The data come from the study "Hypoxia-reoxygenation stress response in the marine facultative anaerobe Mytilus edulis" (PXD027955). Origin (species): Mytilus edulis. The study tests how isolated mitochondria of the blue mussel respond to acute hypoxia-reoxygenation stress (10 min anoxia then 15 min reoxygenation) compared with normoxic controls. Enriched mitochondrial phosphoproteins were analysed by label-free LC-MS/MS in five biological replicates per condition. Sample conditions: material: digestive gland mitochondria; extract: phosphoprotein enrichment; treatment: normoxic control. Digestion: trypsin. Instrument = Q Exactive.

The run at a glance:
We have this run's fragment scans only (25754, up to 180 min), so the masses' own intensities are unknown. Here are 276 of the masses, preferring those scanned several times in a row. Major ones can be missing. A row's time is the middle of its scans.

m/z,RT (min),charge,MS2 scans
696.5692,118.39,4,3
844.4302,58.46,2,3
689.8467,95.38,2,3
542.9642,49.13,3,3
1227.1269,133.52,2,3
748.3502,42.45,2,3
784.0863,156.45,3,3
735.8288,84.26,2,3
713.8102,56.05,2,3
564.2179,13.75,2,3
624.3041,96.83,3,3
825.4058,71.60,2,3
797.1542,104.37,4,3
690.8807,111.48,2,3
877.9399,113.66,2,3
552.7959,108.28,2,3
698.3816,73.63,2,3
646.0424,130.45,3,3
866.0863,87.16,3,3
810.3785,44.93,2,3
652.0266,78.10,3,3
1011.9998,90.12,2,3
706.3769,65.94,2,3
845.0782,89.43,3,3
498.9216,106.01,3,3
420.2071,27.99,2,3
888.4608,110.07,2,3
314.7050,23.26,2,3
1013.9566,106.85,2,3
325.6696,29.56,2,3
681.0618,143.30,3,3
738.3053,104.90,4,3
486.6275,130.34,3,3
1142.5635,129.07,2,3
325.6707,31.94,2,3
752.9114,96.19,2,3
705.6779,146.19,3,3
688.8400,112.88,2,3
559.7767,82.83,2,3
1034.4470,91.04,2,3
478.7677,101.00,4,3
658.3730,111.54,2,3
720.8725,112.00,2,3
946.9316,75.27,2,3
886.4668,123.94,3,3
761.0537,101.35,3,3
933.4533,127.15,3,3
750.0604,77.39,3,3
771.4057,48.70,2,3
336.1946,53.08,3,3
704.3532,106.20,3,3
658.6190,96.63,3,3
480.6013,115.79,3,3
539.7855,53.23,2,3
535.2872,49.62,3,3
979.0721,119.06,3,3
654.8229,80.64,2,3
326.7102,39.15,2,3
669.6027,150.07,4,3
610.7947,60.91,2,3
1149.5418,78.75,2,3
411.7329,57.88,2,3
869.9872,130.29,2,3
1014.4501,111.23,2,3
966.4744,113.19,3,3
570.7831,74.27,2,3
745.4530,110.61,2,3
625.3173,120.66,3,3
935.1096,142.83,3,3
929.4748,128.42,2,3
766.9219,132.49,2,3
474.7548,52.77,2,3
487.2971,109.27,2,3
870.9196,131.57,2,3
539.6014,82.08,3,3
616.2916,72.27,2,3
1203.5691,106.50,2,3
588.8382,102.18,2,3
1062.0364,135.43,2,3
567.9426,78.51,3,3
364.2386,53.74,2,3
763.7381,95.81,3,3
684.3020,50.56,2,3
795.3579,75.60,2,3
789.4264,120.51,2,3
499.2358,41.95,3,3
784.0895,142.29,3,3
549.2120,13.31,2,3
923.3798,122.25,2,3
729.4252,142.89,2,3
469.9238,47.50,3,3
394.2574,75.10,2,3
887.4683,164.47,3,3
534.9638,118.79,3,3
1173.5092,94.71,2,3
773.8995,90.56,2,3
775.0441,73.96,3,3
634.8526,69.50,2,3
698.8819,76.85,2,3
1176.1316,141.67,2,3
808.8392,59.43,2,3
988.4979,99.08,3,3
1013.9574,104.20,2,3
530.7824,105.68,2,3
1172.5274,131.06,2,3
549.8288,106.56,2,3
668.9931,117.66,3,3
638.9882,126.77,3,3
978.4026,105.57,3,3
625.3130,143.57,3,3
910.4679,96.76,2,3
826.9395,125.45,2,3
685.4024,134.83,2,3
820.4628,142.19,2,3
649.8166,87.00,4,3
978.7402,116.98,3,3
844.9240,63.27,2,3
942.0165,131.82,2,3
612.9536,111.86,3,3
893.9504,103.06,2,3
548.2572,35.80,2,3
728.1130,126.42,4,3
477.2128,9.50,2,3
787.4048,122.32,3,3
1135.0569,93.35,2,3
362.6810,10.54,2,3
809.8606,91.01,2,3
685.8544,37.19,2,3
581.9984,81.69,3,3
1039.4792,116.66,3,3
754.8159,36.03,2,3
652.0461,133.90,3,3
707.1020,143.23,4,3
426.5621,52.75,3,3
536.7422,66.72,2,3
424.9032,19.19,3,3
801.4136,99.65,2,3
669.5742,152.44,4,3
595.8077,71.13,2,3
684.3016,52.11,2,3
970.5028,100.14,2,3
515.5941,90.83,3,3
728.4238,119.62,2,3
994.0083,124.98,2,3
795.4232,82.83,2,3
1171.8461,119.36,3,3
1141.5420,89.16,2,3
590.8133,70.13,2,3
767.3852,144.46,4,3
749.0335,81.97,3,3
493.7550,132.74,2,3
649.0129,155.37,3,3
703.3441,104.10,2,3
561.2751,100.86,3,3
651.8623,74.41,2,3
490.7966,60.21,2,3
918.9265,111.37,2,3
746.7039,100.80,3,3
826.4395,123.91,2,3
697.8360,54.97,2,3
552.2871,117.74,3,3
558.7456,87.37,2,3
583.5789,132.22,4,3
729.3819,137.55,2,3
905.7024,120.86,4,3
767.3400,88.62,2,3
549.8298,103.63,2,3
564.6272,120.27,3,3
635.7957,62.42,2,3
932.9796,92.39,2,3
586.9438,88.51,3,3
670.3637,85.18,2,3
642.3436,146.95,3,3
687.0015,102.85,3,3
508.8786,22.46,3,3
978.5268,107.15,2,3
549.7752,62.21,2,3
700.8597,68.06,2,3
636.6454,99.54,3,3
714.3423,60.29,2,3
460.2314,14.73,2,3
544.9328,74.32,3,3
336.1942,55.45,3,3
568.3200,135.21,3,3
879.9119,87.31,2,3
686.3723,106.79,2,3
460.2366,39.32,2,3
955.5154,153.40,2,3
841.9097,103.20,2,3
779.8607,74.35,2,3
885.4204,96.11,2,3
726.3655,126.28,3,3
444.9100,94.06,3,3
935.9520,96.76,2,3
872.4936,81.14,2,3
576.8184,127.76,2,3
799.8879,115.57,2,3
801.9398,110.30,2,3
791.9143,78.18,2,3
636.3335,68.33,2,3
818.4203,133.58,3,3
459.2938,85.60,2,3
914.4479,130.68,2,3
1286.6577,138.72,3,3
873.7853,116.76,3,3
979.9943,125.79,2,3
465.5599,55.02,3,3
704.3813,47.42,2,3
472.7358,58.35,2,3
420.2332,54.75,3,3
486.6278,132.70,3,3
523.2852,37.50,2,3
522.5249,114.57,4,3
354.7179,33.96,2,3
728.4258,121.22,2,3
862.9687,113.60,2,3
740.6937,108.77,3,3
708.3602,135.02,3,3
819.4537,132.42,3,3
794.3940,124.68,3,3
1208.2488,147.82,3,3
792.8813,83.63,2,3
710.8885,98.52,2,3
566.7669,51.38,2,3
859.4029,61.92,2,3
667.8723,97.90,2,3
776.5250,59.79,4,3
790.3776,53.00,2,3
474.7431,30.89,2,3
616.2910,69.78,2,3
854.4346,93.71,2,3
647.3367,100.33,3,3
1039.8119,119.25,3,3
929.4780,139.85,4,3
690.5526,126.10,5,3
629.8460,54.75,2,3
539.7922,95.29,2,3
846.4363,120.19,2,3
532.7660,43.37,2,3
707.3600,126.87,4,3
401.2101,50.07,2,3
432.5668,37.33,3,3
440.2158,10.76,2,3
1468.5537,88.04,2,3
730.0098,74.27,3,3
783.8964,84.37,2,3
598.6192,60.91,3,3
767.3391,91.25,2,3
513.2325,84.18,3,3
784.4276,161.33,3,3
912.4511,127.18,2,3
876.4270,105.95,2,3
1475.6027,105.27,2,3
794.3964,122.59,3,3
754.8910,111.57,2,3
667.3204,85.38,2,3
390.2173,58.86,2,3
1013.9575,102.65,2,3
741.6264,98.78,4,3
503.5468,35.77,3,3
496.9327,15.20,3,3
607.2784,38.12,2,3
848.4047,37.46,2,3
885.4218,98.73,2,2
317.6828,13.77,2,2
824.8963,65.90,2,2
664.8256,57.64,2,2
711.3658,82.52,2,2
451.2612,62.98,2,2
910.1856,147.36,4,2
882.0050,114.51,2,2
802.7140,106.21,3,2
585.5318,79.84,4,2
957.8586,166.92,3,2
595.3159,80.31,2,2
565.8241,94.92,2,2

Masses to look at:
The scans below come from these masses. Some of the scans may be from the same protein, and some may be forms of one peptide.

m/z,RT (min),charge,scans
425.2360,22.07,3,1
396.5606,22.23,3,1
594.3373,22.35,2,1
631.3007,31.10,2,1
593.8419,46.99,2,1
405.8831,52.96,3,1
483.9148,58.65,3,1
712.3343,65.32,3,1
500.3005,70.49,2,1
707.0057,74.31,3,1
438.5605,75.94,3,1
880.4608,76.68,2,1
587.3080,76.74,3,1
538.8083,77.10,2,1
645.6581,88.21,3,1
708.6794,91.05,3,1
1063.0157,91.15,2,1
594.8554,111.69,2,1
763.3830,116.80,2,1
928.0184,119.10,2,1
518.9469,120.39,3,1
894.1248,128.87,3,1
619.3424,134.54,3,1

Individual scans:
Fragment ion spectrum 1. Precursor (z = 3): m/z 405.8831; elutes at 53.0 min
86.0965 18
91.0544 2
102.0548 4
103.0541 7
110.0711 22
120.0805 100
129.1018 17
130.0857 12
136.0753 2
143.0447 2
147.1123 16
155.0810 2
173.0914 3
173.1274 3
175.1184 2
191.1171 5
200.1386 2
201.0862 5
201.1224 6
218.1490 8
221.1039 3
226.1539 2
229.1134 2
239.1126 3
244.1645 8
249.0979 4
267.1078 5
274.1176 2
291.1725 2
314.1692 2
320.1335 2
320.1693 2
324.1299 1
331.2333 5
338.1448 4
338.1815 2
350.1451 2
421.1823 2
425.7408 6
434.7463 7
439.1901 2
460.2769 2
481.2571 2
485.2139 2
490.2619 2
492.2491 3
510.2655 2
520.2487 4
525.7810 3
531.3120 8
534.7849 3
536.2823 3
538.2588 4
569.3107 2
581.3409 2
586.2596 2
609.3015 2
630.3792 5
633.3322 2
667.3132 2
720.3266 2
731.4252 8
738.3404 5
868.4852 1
Matches: {"FAEHTVAELAK": 0.99}
Fragment assignments: 147.1123 y1; 218.1490 y2; 331.2333 y3; 460.2769 y4; 531.3120 y5; 630.3792 y6; 731.4252 y7; 868.4852 y8; 434.7463 y8²⁺; 534.7849 y10²⁺; 485.2139 b4; 586.2596 b5; 129.1018 y1-H2O; 130.0857 y1-NH3; 200.1386 y2-H2O; 201.1224 y2-NH3; 425.7408 y8-H2O²⁺; 490.2619 y9-H2O²⁺; 525.7810 y10-H2O²⁺; 667.3132 b6-H2O; 191.1171 a2; 173.0914 internal-AE-CO; 201.0862 internal-AE; 221.1039 internal-HT-H2O; 239.1126 internal-HT; 249.0979 internal-EH-H2O; 267.1078 internal-EH; 314.1692 internal-AEL; 320.1335 internal-AEH-H2O; 320.1693 internal-HTV-H2O; 338.1448 internal-AEH; 338.1815 internal-HTV; 439.1901 internal-AEHT; 86.0965 immonium L/I; 102.0548 immonium E; 110.0711 immonium H; 120.0805 immonium F

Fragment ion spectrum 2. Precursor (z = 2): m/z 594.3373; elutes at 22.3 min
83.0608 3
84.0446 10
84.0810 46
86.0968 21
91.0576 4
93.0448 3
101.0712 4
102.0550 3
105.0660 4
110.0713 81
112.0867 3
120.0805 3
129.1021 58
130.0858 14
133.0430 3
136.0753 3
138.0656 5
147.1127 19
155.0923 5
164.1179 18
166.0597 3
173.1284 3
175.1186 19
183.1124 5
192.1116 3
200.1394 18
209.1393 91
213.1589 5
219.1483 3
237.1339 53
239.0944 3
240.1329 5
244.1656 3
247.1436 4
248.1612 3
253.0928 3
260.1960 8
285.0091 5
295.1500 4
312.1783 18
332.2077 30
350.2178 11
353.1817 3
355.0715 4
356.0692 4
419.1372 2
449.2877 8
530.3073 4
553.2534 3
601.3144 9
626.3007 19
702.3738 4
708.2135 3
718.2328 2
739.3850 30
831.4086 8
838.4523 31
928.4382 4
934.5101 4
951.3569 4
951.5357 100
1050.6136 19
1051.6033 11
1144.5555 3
Matches: {"HVLVIGQEHR": 0.99}
Fragment assignments: 175.1186 y1; 312.1783 y2; 626.3007 y5; 739.3850 y6; 838.4523 y7; 951.5357 y8; 1050.6136 y9; 237.1339 b2; 350.2178 b3; 449.2877 b4; 295.1500 y2-NH3; 934.5101 y8-NH3; 332.2077 b3-H2O; 209.1393 a2; 213.1589 internal-VL; 84.0446 immonium E-H2O; 86.0968 immonium L/I; 101.0712 immonium Q; 102.0550 immonium E; 110.0713 immonium H; 112.0867 immonium R-NH3

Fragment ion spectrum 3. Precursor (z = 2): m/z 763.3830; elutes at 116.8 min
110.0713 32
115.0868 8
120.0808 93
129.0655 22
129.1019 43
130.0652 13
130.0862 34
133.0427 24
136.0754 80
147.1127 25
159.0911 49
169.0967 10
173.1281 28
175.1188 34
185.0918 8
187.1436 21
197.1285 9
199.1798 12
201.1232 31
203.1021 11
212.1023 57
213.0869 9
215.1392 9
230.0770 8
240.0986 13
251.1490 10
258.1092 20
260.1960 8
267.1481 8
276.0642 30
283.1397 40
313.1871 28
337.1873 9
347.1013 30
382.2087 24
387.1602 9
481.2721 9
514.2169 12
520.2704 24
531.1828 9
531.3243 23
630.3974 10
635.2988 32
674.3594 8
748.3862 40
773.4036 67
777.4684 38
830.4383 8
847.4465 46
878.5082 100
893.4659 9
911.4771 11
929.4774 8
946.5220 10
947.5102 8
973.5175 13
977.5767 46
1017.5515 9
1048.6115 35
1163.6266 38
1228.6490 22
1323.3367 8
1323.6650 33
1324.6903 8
Matches: {"TTC(cam)DAVTFVTALAR": 0.99}
Fragment assignments: 175.1188 y1; 531.3243 y5; 630.3974 y6; 777.4684 y7; 878.5082 y8; 977.5767 y9; 1048.6115 y10; 1323.6650 y12; 203.1021 b2; 185.0918 b2-H2O; 531.1828 b5-H2O; 347.1013 internal-C(cam)DA; 120.0808 immonium F; 133.0427 immonium C(cam)

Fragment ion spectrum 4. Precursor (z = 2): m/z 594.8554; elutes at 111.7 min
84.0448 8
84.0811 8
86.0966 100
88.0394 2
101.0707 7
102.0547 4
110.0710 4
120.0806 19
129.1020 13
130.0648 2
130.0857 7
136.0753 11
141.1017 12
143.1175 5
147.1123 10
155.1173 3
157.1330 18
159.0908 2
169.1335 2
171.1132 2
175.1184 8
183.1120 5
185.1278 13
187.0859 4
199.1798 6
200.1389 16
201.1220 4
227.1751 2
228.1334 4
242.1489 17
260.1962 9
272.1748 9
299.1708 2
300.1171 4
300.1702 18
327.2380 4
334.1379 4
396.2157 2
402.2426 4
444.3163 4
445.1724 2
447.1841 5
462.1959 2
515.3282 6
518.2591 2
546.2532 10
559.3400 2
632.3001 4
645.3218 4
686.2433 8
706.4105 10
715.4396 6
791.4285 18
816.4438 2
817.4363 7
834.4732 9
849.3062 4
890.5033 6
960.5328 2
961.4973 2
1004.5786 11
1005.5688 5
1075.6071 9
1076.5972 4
Matches: {"IAGIQFDAILK": 0.99}
Fragment assignments: 147.1123 y1; 260.1962 y2; 444.3163 y4; 559.3400 y5; 706.4105 y6; 834.4732 y7; 1004.5786 y9; 1075.6071 y10; 185.1278 b2; 242.1489 b3; 129.1020 y1-H2O; 130.0857 y1-NH3; 817.4363 y7-NH3; 157.1330 a2; 143.1175 internal-GI-CO; 171.1132 internal-GI; 199.1798 internal-IL-CO; 227.1751 internal-IL; 299.1708 internal-GIQ; 334.1379 internal-FDA; 462.1959 internal-QFDA; 84.0448 immonium Q-NH3; 84.0811 immonium K-NH3; 86.0966 immonium L/I; 88.0394 immonium D; 101.0707 immonium Q; 120.0806 immonium F

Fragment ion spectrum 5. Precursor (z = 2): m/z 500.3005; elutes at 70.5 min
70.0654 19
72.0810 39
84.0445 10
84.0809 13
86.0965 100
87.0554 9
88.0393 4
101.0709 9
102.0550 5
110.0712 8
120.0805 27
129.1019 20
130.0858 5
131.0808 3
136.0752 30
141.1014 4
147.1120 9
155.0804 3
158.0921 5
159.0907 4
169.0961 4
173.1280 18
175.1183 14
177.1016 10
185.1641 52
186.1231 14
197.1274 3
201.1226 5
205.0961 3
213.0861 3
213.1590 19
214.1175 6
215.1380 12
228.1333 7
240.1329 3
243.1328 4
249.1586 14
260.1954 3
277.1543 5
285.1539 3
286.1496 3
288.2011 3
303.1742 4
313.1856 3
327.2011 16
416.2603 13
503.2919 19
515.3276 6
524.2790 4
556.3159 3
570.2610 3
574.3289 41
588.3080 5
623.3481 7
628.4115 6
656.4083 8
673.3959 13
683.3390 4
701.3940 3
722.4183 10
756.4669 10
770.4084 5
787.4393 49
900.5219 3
Matches: {"VINVASLAGR": 0.99}
Fragment assignments: 175.1183 y1; 303.1742 y3; 416.2603 y4; 503.2919 y5; 574.3289 y6; 673.3959 y7; 787.4393 y8; 900.5219 y9; 213.1590 b2; 327.2011 b3; 158.0921 y1-NH3; 286.1496 y3-NH3; 556.3159 y6-H2O; 770.4084 y8-NH3; 185.1641 a2; 173.1280 internal-SL-CO; 186.1231 internal-NV-CO; 201.1226 internal-SL; 214.1175 internal-NV; 228.1333 internal-IN; 285.1539 internal-NVA; 72.0810 immonium V; 86.0965 immonium L/I; 87.0554 immonium N

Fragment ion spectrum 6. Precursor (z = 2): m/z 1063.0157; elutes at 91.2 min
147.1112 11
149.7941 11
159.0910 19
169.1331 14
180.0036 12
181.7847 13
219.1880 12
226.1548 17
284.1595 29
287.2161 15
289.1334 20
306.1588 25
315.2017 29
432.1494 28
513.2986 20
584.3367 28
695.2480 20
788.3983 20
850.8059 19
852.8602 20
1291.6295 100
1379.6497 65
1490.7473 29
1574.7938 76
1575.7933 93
Matches: {"WFDTPVSPEAC(cam)IHAPTPAK with an M+1 precursor": 0.90}
Fragment assignments: 147.1112 y1; 315.2017 y3; 513.2986 y5; 584.3367 y6; 1291.6295 y12; 1574.7938 y15; 306.1588 a2; 284.1595 internal-PVS; 159.0910 immonium W; 1575.7933 y15 M+1

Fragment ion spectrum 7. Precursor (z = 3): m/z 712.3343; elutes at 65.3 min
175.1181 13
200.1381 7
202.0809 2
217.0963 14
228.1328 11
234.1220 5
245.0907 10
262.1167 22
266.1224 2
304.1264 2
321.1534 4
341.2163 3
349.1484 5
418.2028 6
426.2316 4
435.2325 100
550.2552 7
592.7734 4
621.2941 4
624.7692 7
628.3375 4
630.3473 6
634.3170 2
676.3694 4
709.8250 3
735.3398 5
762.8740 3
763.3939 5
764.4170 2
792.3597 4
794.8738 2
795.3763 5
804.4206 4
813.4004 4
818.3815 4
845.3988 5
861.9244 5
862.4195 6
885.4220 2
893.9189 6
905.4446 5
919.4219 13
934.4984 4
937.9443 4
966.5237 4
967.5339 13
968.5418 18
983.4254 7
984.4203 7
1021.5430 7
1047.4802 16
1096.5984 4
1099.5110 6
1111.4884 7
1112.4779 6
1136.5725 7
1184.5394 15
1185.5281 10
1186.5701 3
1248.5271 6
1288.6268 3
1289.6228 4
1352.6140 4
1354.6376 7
Matches: {"FNSPTGLGIHQTM(ox)NADPYR": 0.99}
Fragment assignments: 175.1181 y1; 435.2325 y3; 550.2552 y4; 621.2941 y5; 735.3398 y6; 983.4254 y8; 1111.4884 y9; 1248.5271 y10; 624.7692 y10²⁺; 709.8250 y12²⁺; 794.8738 y14²⁺; 845.3988 y15²⁺; 893.9189 y16²⁺; 262.1167 b2; 349.1484 b3; 418.2028 y3-NH3; 919.4219 y8-CH4SO; 1047.4802 y9-CH4SO; 1184.5394 y10-CH4SO; 592.7734 y10-CH4SO²⁺; 1354.6376 y12-CH4SO; 762.8740 y14-CH4SO²⁺; 813.4004 y15-CH4SO²⁺; 861.9244 y16-CH4SO²⁺; 885.4220 y16-NH3²⁺; 245.0907 b2-NH3; 234.1220 a2; 321.1534 a3; 202.0809 internal-NS; 228.1328 internal-GLG; 266.1224 internal-HQ; 341.2163 internal-GLGI; 426.2316 internal-PTGLG; 862.4195 y16-CH4SO²⁺ M+1; 984.4203 y8 M+1

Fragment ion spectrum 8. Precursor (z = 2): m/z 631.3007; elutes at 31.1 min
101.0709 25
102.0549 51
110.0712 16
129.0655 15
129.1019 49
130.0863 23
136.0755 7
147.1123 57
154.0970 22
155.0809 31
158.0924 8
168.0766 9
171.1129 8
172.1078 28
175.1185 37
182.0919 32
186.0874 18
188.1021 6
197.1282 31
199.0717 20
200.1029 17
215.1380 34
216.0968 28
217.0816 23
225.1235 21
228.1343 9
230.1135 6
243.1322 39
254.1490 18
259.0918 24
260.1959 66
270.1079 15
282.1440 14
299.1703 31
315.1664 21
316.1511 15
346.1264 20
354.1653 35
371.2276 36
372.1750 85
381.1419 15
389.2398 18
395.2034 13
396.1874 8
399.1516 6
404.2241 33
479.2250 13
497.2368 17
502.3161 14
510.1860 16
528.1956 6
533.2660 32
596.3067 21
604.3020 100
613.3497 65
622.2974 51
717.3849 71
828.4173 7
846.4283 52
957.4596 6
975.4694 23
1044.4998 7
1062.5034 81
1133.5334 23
Matches: {"QASEELAETQR": 0.99}
Fragment assignments: 175.1185 y1; 404.2241 y3; 533.2660 y4; 604.3020 y5; 717.3849 y6; 846.4283 y7; 975.4694 y8; 1062.5034 y9; 1133.5334 y10; 200.1029 b2; 158.0924 y1-NH3; 828.4173 y7-H2O; 957.4596 y8-H2O; 1044.4998 y9-H2O; 182.0919 b2-H2O; 270.1079 b3-NH3; 399.1516 b4-NH3; 528.1956 b5-NH3; 101.0709 a1; 172.1078 a2; 622.2974 precursor-H2O²⁺; 354.1653 internal-EEL-H2O; 372.1750 internal-EEL; 102.0549 immonium E

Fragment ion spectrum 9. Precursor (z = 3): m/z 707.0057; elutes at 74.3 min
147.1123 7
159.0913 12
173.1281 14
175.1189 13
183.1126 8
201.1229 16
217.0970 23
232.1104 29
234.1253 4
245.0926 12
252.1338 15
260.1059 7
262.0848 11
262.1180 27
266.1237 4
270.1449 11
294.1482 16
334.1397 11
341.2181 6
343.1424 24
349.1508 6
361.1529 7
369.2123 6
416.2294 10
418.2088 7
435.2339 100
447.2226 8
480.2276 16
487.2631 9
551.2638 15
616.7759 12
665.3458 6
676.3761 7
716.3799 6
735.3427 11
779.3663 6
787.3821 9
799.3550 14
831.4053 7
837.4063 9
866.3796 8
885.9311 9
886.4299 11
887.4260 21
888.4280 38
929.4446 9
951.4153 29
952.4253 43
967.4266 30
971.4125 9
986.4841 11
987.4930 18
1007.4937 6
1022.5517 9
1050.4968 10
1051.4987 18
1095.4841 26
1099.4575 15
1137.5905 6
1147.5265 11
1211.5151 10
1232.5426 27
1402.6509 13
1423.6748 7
Compared with scan 7, the neutral mass is about 15.99 Da lighter. Recurring here: that scan's b2, b3, y1, y3 and y6. Shifted by that mass, divided by the ion's charge: scan 7's y8 to 967.4266, y9 to 1095.4841, y10 to 1232.5426, y10²⁺ to 616.7759, y15²⁺ to 837.4063.
Matches: {"FNSPTGLGIHQTMNADPYR": 0.99}
Fragment assignments: 175.1189 y1; 435.2339 y3; 735.3427 y6; 866.3796 y7; 967.4266 y8; 1095.4841 y9; 1232.5426 y10; 616.7759 y10²⁺; 1402.6509 y12; 837.4063 y15²⁺; 885.9311 y16²⁺; 929.4446 y17²⁺; 262.1180 b2; 349.1508 b3; 418.2088 y3-NH3; 245.0926 b2-NH3; 1007.4937 b10-NH3; 234.1253 a2; 341.2181 internal-GLGI; 369.2123 internal-PTGL; 886.4299 y16²⁺ M+1
Probably mixed in: VTC(cam)VGDDIAWM(ox)K, 2+, precursor 705.82. Ions: 147.1123 y1; 201.1229 b2; 294.1482 y2; 361.1529 b3; 480.2276 y3; 551.2638 y4; 951.4153 y8; 1050.4968 y9

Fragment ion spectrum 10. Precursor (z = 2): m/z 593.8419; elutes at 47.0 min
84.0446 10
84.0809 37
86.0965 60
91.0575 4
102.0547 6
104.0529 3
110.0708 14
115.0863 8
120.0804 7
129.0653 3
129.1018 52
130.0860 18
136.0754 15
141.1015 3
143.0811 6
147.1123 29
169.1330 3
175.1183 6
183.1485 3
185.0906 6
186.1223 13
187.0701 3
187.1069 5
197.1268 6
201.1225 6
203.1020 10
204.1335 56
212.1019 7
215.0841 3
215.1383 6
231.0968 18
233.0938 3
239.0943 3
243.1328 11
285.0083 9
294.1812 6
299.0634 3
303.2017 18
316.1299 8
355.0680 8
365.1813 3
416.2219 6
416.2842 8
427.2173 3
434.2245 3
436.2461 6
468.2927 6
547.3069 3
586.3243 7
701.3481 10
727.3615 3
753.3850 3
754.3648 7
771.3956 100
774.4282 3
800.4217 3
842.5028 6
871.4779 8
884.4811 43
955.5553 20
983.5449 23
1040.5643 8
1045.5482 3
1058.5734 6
Matches: {"RTPLSTDIVGK": 0.99}
Fragment assignments: 147.1123 y1; 204.1335 y2; 303.2017 y3; 416.2842 y4; 468.2927 b4; 771.3956 b7; 884.4811 b8; 983.5449 b9; 1040.5643 b10; 129.1018 y1-H2O; 130.0860 y1-NH3; 186.1223 y2-H2O; 187.1069 y2-NH3; 753.3850 b7-H2O; 754.3648 b7-NH3; 955.5553 a9; 201.1225 internal-LS; 84.0809 immonium K-NH3; 86.0965 immonium L/I

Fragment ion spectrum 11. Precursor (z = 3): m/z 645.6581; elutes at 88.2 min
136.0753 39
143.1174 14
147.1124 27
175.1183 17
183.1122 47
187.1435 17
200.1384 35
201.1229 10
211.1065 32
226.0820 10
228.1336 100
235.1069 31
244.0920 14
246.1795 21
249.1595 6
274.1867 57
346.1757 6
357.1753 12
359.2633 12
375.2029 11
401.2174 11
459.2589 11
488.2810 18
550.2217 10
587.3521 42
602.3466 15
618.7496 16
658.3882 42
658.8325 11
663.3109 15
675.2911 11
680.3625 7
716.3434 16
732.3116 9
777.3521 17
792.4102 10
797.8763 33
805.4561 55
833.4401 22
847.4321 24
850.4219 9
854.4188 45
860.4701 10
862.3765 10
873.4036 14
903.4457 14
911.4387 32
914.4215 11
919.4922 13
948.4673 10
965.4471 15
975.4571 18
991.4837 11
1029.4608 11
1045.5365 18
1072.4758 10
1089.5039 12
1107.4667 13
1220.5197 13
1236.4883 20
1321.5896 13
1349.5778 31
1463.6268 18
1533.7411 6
Matches: {"INLYDRDPTNMNELVK": 0.99}
Fragment assignments: 147.1124 y1; 246.1795 y2; 359.2633 y3; 602.3466 y5; 847.4321 y7; 948.4673 y8; 1045.5365 y9; 658.8325 y11²⁺; 716.3434 y12²⁺; 797.8763 y13²⁺; 854.4188 y14²⁺; 911.4387 y15²⁺; 228.1336 b2; 211.1065 b2-NH3; 873.4036 b7-NH3; 200.1384 a2; 357.1753 internal-NEL; 550.2217 internal-YDRD; 136.0753 immonium Y

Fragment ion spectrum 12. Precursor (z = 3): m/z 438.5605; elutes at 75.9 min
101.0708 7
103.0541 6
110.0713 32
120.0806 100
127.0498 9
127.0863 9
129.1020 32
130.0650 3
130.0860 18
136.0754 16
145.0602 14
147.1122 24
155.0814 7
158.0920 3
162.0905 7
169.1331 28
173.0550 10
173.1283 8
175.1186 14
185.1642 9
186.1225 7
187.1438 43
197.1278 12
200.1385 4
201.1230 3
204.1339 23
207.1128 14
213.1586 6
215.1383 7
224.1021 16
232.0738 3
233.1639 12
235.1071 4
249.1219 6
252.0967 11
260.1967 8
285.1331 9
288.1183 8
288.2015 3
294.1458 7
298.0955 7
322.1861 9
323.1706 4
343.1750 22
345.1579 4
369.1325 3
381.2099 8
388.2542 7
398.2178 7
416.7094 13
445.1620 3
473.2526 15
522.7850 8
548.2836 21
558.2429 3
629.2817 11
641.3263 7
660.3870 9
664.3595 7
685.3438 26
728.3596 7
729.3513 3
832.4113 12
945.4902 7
Matches: {"DGPVLFHC(cam)AIGK": 0.99}
Fragment assignments: 147.1122 y1; 204.1339 y2; 388.2542 y4; 548.2836 y5; 685.3438 y6; 343.1750 y6²⁺; 832.4113 y7; 416.7094 y7²⁺; 945.4902 y8; 473.2526 y8²⁺; 522.7850 y9²⁺; 381.2099 y10³⁺; 173.0550 b2; 129.1020 y1-H2O; 130.0860 y1-NH3; 186.1225 y2-H2O; 252.0967 b3-H2O; 145.0602 a2; 127.0863 internal-GP-CO; 155.0814 internal-GP; 169.1331 internal-PV-CO; 185.1642 internal-VL-CO; 197.1278 internal-PV; 213.1586 internal-VL; 232.0738 internal-C(cam)A; 285.1331 internal-FH; 298.0955 internal-HC(cam); 345.1579 internal-C(cam)AI; 369.1325 internal-HC(cam)A; 398.2178 internal-LFH; 445.1620 internal-FHC(cam); 110.0713 immonium H; 120.0806 immonium F

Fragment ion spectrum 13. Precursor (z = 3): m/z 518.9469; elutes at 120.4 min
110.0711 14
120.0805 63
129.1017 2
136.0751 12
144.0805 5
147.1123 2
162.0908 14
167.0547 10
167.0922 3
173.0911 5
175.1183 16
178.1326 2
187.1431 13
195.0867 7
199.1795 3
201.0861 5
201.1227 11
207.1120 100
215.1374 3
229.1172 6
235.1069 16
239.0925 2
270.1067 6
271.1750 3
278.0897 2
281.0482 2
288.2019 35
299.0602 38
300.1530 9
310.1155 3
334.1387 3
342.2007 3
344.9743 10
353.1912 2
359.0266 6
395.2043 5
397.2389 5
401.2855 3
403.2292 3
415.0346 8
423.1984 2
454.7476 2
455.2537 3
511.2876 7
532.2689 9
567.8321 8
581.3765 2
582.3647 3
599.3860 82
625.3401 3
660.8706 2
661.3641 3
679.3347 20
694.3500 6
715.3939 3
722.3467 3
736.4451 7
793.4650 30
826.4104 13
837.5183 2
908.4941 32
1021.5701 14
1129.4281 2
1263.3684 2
Matches: {"SFADLLDGHPTLLR": 0.99}
Fragment assignments: 175.1183 y1; 288.2019 y2; 401.2855 y3; 599.3860 y5; 736.4451 y6; 793.4650 y7; 397.2389 y7²⁺; 908.4941 y8; 454.7476 y8²⁺; 1021.5701 y9; 511.2876 y9²⁺; 567.8321 y10²⁺; 625.3401 y11²⁺; 660.8706 y12²⁺; 235.1069 b2; 271.1750 y2-NH3; 581.3765 y5-H2O; 582.3647 y5-NH3; 207.1120 a2; 167.0922 internal-GH-CO; 187.1431 internal-TL-CO; 195.0867 internal-GH; 201.1227 internal-DL-CO; 215.1374 internal-TL; 229.1172 internal-DL; 300.1530 internal-ADL; 310.1155 internal-DGH; 334.1387 internal-FAD; 342.2007 internal-DLL; 423.1984 internal-LDGH; 110.0711 immonium H; 120.0805 immonium F

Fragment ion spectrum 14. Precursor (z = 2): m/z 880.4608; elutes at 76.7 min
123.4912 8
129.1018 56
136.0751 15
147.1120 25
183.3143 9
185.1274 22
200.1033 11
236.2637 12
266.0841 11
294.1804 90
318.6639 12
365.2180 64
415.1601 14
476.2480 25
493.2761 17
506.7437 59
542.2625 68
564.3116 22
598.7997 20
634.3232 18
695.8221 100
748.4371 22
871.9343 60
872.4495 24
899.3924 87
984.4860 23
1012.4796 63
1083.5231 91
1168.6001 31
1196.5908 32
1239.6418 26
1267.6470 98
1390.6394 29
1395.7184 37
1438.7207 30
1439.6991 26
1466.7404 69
Matches: {"NRQENEGAIALAQAFK": 0.99}
Fragment assignments: 147.1120 y1; 294.1804 y2; 365.2180 y3; 493.2761 y4; 564.3116 y5; 748.4371 y7; 899.3924 b8; 1012.4796 b9; 506.7437 b9²⁺; 1083.5231 b10; 542.2625 b10²⁺; 1196.5908 b11; 598.7997 b11²⁺; 1267.6470 b12; 634.3232 b12²⁺; 1395.7184 b13; 1466.7404 b14; 129.1018 y1-H2O; 476.2480 y4-NH3; 984.4860 a9; 1168.6001 a11; 1239.6418 a12; 871.9343 precursor-NH3²⁺; 185.1274 internal-AI; 200.1033 internal-AQ

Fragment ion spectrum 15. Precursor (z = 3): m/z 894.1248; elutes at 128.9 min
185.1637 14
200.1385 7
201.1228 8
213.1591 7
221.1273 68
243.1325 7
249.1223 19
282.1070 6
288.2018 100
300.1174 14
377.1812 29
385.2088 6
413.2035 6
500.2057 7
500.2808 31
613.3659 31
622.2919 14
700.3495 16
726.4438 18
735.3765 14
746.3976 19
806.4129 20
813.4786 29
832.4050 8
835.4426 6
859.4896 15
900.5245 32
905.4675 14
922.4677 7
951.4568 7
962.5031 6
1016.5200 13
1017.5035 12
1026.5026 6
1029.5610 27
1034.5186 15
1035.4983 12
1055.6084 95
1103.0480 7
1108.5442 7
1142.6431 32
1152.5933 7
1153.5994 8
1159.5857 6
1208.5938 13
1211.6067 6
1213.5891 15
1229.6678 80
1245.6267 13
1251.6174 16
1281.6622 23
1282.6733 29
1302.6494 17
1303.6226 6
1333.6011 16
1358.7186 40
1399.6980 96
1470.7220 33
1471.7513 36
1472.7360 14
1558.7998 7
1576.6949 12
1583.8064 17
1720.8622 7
Matches: {"TFQVGDAIQHLAPGSEESSILPDLR": 0.99}
Fragment assignments: 288.2018 y2; 500.2808 y4; 613.3659 y5; 726.4438 y6; 813.4786 y7; 900.5245 y8; 1029.5610 y9; 1245.6267 y11; 1302.6494 y12; 1399.6980 y13; 700.3495 y13²⁺; 1470.7220 y14; 1583.8064 y15; 1720.8622 y16; 1103.0480 y21²⁺; 1152.5933 y22²⁺; 249.1223 b2; 377.1812 b3; 832.4050 b8; 1281.6622 b12; 1034.5186 b20²⁺; 221.1273 a2; 201.1228 internal-SI; 1282.6733 b12 M+1

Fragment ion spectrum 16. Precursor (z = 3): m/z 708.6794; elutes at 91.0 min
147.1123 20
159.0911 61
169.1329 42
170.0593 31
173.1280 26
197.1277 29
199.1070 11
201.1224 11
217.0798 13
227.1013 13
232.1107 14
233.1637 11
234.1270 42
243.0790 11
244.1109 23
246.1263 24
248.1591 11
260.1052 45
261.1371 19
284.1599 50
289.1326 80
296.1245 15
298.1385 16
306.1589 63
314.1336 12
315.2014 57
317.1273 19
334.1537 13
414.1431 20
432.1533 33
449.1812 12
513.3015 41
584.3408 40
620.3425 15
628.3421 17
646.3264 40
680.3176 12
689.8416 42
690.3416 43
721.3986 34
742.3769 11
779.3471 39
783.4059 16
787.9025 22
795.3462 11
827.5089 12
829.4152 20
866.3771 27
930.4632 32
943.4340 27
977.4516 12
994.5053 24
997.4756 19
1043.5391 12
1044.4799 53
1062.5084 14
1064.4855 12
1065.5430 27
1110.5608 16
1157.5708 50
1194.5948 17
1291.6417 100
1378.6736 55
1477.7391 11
Matches: {"WFDTPVSPEAC(cam)IHAPTPAK": 0.99}
Fragment assignments: 147.1123 y1; 315.2014 y3; 513.3015 y5; 584.3408 y6; 721.3986 y7; 994.5053 y9; 1065.5430 y10; 1194.5948 y11; 1291.6417 y12; 646.3264 y12²⁺; 1378.6736 y13; 689.8416 y13²⁺; 1477.7391 y14; 787.9025 y15²⁺; 334.1537 b2; 449.1812 b3; 201.1224 y2-NH3; 284.1599 y6-NH3²⁺; 829.4152 y16-H2O²⁺; 306.1589 a2; 1062.5084 precursor²⁺; 169.1329 internal-PV-CO; 197.1277 internal-PV; 199.1070 internal-TP; 217.0798 internal-DT; 227.1013 internal-PE; 296.1245 internal-DTP-H2O; 298.1385 internal-PEA; 314.1336 internal-DTP; 159.0911 immonium W; 690.3416 y13²⁺ M+1

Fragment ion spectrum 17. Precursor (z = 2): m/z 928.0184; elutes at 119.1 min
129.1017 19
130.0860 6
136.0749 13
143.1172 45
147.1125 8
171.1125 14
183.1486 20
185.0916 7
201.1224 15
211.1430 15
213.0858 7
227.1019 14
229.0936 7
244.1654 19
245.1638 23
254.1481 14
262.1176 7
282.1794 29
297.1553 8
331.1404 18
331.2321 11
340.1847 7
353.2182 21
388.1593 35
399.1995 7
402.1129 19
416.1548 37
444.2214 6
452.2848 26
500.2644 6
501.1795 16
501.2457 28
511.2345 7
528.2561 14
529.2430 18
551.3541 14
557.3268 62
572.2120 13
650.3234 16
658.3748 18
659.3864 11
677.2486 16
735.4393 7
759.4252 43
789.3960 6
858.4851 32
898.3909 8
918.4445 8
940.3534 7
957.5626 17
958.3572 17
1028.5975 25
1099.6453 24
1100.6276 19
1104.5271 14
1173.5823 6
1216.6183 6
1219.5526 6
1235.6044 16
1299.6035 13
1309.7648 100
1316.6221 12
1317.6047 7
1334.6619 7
Matches: {"GIGNGFPLAAVVTTPEIAK": 0.99}
Fragment assignments: 147.1125 y1; 331.2321 y3; 557.3268 y5; 658.3748 y6; 759.4252 y7; 858.4851 y8; 957.5626 y9; 1028.5975 y10; 1099.6453 y11; 1309.7648 y13; 171.1125 b2; 399.1995 b5; 129.1017 y1-H2O; 130.0860 y1-NH3; 201.1224 y2-NH3; 528.2561 b6-H2O; 529.2430 b6-NH3; 143.1172 a2; 183.1486 internal-PL-CO; 211.1430 internal-PL; 227.1019 internal-PE; 229.0936 internal-GNG; 282.1794 internal-PLA; 340.1847 internal-PEI; 353.2182 internal-PLAA; 452.2848 internal-PLAAV; 551.3541 internal-PLAAVV

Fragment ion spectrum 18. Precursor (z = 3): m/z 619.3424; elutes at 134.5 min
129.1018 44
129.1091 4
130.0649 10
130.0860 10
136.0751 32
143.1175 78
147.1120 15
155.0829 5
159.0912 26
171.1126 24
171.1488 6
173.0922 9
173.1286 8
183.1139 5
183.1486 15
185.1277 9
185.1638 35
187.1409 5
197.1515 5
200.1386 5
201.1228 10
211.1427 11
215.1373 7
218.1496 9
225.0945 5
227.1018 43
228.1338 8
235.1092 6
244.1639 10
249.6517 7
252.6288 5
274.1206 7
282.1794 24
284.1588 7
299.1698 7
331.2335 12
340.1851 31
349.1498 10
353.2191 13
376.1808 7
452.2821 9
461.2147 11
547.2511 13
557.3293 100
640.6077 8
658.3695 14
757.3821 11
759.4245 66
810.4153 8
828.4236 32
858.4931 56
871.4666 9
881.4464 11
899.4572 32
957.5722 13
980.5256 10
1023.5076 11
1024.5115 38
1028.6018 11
Compared with scan 17, this peptide measures about 0.98 Da heavier. The peaks in common include scan 17's b2, y1, y3, y5, y6, y7, y8 and y10.
Matches: {"GIGN(deam)GFPLAAVVTTPEIAK": 0.95}
Fragment assignments: 147.1120 y1; 218.1496 y2; 331.2335 y3; 557.3293 y5; 658.3695 y6; 759.4245 y7; 858.4931 y8; 1028.6018 y10; 171.1126 b2; 228.1338 b3; 547.2511 b6; 757.3821 b8; 828.4236 b9; 899.4572 b10; 129.1018 y1-H2O; 130.0860 y1-NH3; 201.1228 y2-NH3; 810.4153 b9-H2O; 881.4464 b10-H2O; 980.5256 b11-H2O; 143.1175 a2; 200.1386 a3; 871.4666 a10; 183.1486 internal-PL-CO; 185.1277 internal-LA; 211.1427 internal-PL; 227.1018 internal-PE; 282.1794 internal-PLA; 340.1851 internal-PEI; 353.2191 internal-PLAA

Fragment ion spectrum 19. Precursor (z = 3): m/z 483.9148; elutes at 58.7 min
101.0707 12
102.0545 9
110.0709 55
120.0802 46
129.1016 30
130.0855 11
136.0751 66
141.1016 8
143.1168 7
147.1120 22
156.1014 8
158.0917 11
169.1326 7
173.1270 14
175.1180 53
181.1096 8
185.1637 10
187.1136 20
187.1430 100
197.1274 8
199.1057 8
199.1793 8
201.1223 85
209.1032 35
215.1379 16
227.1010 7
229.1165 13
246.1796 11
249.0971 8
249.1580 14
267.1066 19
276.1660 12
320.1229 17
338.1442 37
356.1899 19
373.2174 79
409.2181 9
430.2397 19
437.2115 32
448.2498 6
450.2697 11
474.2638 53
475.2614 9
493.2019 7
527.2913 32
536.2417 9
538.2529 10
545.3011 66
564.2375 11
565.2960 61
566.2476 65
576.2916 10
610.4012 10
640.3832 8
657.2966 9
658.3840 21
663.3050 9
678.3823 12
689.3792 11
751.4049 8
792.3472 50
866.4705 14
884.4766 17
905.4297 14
Matches: {"DIAHEPELATPTR": 0.99}
Fragment assignments: 175.1180 y1; 276.1660 y2; 373.2174 y3; 187.1136 y3²⁺; 474.2638 y4; 545.3011 y5; 658.3840 y6; 884.4766 y8; 229.1165 b2; 437.2115 b4; 566.2476 b5; 663.3050 b6; 792.3472 b7; 905.4297 b8; 158.0917 y1-NH3; 356.1899 y3-NH3; 527.2913 y5-H2O; 866.4705 y8-H2O; 201.1223 a2; 409.2181 a4; 199.1057 internal-TP; 209.1032 internal-AH; 227.1010 internal-EP; 249.0971 internal-HE-H2O; 267.1066 internal-HE; 338.1442 internal-AHE; 493.2019 internal-HEPE; 102.0545 immonium E; 110.0709 immonium H

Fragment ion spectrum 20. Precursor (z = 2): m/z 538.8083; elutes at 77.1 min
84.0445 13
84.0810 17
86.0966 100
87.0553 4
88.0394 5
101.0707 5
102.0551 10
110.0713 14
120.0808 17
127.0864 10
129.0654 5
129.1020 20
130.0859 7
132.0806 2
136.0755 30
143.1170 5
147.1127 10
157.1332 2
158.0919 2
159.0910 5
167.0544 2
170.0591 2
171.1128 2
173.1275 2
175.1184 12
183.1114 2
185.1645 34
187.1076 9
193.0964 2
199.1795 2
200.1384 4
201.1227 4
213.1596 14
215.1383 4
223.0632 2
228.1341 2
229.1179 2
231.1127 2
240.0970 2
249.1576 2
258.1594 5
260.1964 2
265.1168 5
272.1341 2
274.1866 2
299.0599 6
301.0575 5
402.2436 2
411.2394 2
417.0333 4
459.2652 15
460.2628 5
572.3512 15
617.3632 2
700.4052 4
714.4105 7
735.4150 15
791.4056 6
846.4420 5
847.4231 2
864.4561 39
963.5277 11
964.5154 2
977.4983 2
Matches: {"IVEYLGINR": 0.99}
Fragment assignments: 175.1184 y1; 402.2436 y3; 459.2652 y4; 572.3512 y5; 735.4150 y6; 864.4561 y7; 963.5277 y8; 213.1596 b2; 158.0919 y1-NH3; 272.1341 y2-NH3; 846.4420 y7-H2O; 847.4231 y7-NH3; 185.1645 a2; 143.1170 internal-LG-CO; 171.1128 internal-LG; 200.1384 internal-IN-CO; 201.1227 internal-VE-CO; 228.1341 internal-IN; 229.1179 internal-VE; 84.0445 immonium E-H2O; 86.0966 immonium L/I; 87.0553 immonium N; 102.0551 immonium E; 136.0755 immonium Y

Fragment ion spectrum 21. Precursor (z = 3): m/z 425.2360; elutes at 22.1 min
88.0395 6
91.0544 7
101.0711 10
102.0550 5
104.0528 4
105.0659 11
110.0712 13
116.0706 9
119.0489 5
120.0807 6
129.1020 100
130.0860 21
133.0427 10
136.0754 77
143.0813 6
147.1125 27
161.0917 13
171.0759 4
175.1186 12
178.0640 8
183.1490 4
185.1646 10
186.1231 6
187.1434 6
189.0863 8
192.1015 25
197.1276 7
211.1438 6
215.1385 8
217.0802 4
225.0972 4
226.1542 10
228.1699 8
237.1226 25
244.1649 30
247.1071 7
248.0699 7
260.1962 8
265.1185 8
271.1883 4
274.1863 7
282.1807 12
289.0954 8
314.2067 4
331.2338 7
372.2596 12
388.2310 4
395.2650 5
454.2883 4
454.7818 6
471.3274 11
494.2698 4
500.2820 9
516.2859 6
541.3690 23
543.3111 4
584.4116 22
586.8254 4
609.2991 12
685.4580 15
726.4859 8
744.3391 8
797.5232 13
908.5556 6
Matches: {"TSC(cam)QAGKPLALK": 0.99}
Fragment assignments: 147.1125 y1; 260.1962 y2; 331.2338 y3; 541.3690 y5; 271.1883 y5²⁺; 726.4859 y7; 797.5232 y8; 543.3111 y10²⁺; 586.8254 y11²⁺; 189.0863 b2; 129.1020 y1-H2O; 130.0860 y1-NH3; 314.2067 y3-NH3; 908.5556 y9-NH3; 454.7818 y9-NH3²⁺; 171.0759 b2-H2O; 161.0917 a2; 282.1807 internal-PLA; 395.2650 internal-PLAL; 101.0711 immonium Q; 133.0427 immonium C(cam)

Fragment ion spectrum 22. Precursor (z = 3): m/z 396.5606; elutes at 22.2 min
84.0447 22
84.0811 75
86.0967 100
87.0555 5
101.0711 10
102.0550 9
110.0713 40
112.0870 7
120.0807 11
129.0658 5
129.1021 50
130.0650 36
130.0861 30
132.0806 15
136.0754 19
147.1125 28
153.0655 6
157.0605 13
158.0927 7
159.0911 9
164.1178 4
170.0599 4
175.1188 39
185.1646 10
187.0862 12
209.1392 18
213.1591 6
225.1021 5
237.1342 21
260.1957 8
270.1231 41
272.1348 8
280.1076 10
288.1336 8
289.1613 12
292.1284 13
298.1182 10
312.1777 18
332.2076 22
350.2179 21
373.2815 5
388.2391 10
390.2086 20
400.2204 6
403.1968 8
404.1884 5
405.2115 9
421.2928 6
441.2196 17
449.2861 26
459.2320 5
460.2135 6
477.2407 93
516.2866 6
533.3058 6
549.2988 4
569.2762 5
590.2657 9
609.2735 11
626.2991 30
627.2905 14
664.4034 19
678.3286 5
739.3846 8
Same neutral mass as scan 2, in a different charge state and at about the same time. Recurring here: that scan's b2, b3, b4, y1, y2, y5 and y6.
Matches: {"HVLVIGQEHR": 0.99}
Fragment assignments: 175.1188 y1; 312.1777 y2; 441.2196 y3; 569.2762 y4; 626.2991 y5; 739.3846 y6; 237.1342 b2; 350.2179 b3; 449.2861 b4; 158.0927 y1-NH3; 609.2735 y5-NH3; 332.2076 b3-H2O; 209.1392 a2; 421.2928 a4; 84.0447 immonium E-H2O; 86.0967 immonium L/I; 101.0711 immonium Q; 102.0550 immonium E; 110.0713 immonium H; 112.0870 immonium R-NH3

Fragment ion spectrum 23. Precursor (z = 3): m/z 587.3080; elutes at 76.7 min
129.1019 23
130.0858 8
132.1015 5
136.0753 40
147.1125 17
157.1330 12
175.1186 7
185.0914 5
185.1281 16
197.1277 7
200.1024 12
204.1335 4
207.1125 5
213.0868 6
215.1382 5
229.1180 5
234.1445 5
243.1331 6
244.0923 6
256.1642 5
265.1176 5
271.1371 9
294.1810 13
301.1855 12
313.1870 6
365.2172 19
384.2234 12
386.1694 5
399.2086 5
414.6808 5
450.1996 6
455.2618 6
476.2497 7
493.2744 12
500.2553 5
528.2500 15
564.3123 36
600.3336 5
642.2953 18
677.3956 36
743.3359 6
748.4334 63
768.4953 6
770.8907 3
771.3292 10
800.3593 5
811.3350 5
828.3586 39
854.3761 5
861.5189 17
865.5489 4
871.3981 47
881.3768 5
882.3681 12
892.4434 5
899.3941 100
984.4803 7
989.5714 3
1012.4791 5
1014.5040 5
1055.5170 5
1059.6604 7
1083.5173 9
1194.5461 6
The same neutral mass as scan 14, in a different charge state and at about the same time. Recurring here: that scan's b9, b10, y1, y2, y3, y4, y5 and y7.
Matches: {"NRQENEGAIALAQAFK": 0.99}
Fragment assignments: 147.1125 y1; 294.1810 y2; 365.2172 y3; 493.2744 y4; 564.3123 y5; 677.3956 y6; 748.4334 y7; 861.5189 y8; 989.5714 y10; 399.2086 b3; 528.2500 b4; 642.2953 b5; 771.3292 b6; 386.1694 b6²⁺; 828.3586 b7; 414.6808 b7²⁺; 899.3941 b8; 450.1996 b8²⁺; 1012.4791 b9; 1083.5173 b10; 129.1019 y1-H2O; 130.0858 y1-NH3; 476.2497 y4-NH3; 811.3350 b7-NH3; 881.3768 b8-H2O; 882.3681 b8-NH3; 500.2553 a4; 743.3359 a6; 800.3593 a7; 871.3981 a8; 984.4803 a9; 1055.5170 a10; 157.1330 internal-AI-CO; 185.1281 internal-AI; 200.1024 internal-AQ; 244.0923 internal-EN; 256.1642 internal-AIA; 271.1371 internal-AQA; 313.1870 internal-LAQ; 384.2234 internal-ALAQ

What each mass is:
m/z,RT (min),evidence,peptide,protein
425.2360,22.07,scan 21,TSC(cam)QAGKPLALK,RANGAP1 (A0A8S3SIB2)
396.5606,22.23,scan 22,HVLVIGQEHR,Haloacid dehalogenase-like hydrolase domain-containing 5 (A0A8S3VKH6)
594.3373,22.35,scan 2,HVLVIGQEHR,Haloacid dehalogenase-like hydrolase domain-containing 5 (A0A8S3VKH6)
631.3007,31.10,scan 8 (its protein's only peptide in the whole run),QASEELAETQR,DNAH (A0A8S3RCY8) (rests on one peptide)
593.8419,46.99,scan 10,RTPLSTDIVGK,"Alanine--glyoxylate aminotransferase 2, mitochondrial (A0A8S3VH07)"
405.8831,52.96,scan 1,FAEHTVAELAK,Haloacid dehalogenase-like hydrolase domain-containing 5 (A0A8S3VKH6)
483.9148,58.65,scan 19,DIAHEPELATPTR,Haloacid dehalogenase-like hydrolase domain-containing 5 (A0A8S3VKH6)
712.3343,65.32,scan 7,FNSPTGLGIHQTM(ox)NADPYR,"Alanine--glyoxylate aminotransferase 2, mitochondrial (A0A8S3VH07)"
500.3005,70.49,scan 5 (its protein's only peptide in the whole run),VINVASLAGR,E1.1.1.30 (A0A8S3RSU7) (rests on one peptide)
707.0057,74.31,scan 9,FNSPTGLGIHQTMNADPYR,"Alanine--glyoxylate aminotransferase 2, mitochondrial (A0A8S3VH07)"
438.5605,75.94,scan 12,DGPVLFHC(cam)AIGK,Uncharacterized protein (A0A8S3TMD1)
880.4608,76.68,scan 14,NRQENEGAIALAQAFK,RANGAP1 (A0A8S3SIB2)
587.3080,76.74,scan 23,NRQENEGAIALAQAFK,RANGAP1 (A0A8S3SIB2)
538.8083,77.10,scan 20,IVEYLGINR,SULT1 (A0A8S3SUC5)
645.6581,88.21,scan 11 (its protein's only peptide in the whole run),INLYDRDPTNMNELVK,CAV3 (A0A8S3VEB4) (rests on one peptide)
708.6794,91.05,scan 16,WFDTPVSPEAC(cam)IHAPTPAK,Haloacid dehalogenase-like hydrolase domain-containing 5 (A0A8S3VKH6)
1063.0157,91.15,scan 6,WFDTPVSPEAC(cam)IHAPTPAK with an M+1 precursor,Haloacid dehalogenase-like hydrolase domain-containing 5 (A0A8S3VKH6)
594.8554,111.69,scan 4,IAGIQFDAILK,a variant or close relative of Uncharacterized protein (A0A8S3TMD1)
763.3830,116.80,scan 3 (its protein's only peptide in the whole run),TTC(cam)DAVTFVTALAR,Uncharacterized protein (A0A8S3TM75) (rests on one peptide)
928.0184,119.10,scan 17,GIGNGFPLAAVVTTPEIAK,"Alanine--glyoxylate aminotransferase 2, mitochondrial (A0A8S3VH07)"
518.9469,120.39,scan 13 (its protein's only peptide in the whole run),SFADLLDGHPTLLR,Lipase maturation factor 2 (A0A8S3QBW3) (rests on one peptide)
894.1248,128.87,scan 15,TFQVGDAIQHLAPGSEESSILPDLR,SULT1 (A0A8S3SUC5)
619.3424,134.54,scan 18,GIGN(deam)GFPLAAVVTTPEIAK,"Alanine--glyoxylate aminotransferase 2, mitochondrial (A0A8S3VH07)"

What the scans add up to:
- Scans 1, 2, 6, 16, 19 and 22: 4 peptides of Haloacid dehalogenase-like hydrolase domain-containing 5 (MEDL_65606, A0A8S3VKH6). These scans cover residues 97-115, 124-133, 282-292 and 395-407 of its 429 residues.
- Scans 4 and 12: 2 peptides of Uncharacterized protein (MEDL_47413, A0A8S3TMD1) or of its close relatives.
- Scans 7, 9, 10, 17 and 18: 3 peptides of Alanine--glyoxylate aminotransferase 2, mitochondrial (MEDL_64462, A0A8S3VH07). These scans cover residues 199-217, 337-355 and 434-444 of its 477 residues.
- Scans 14, 21 and 23: 2 peptides of RANGAP1 (MEDL_33489, A0A8S3SIB2). These scans cover residues 212-223 and 230-245 of its 276 residues.
- Scans 15 and 20: 2 peptides of SULT1 (MEDL_35039, A0A8S3SUC5). These scans cover residues 33-57 and 233-241 of its 320 residues.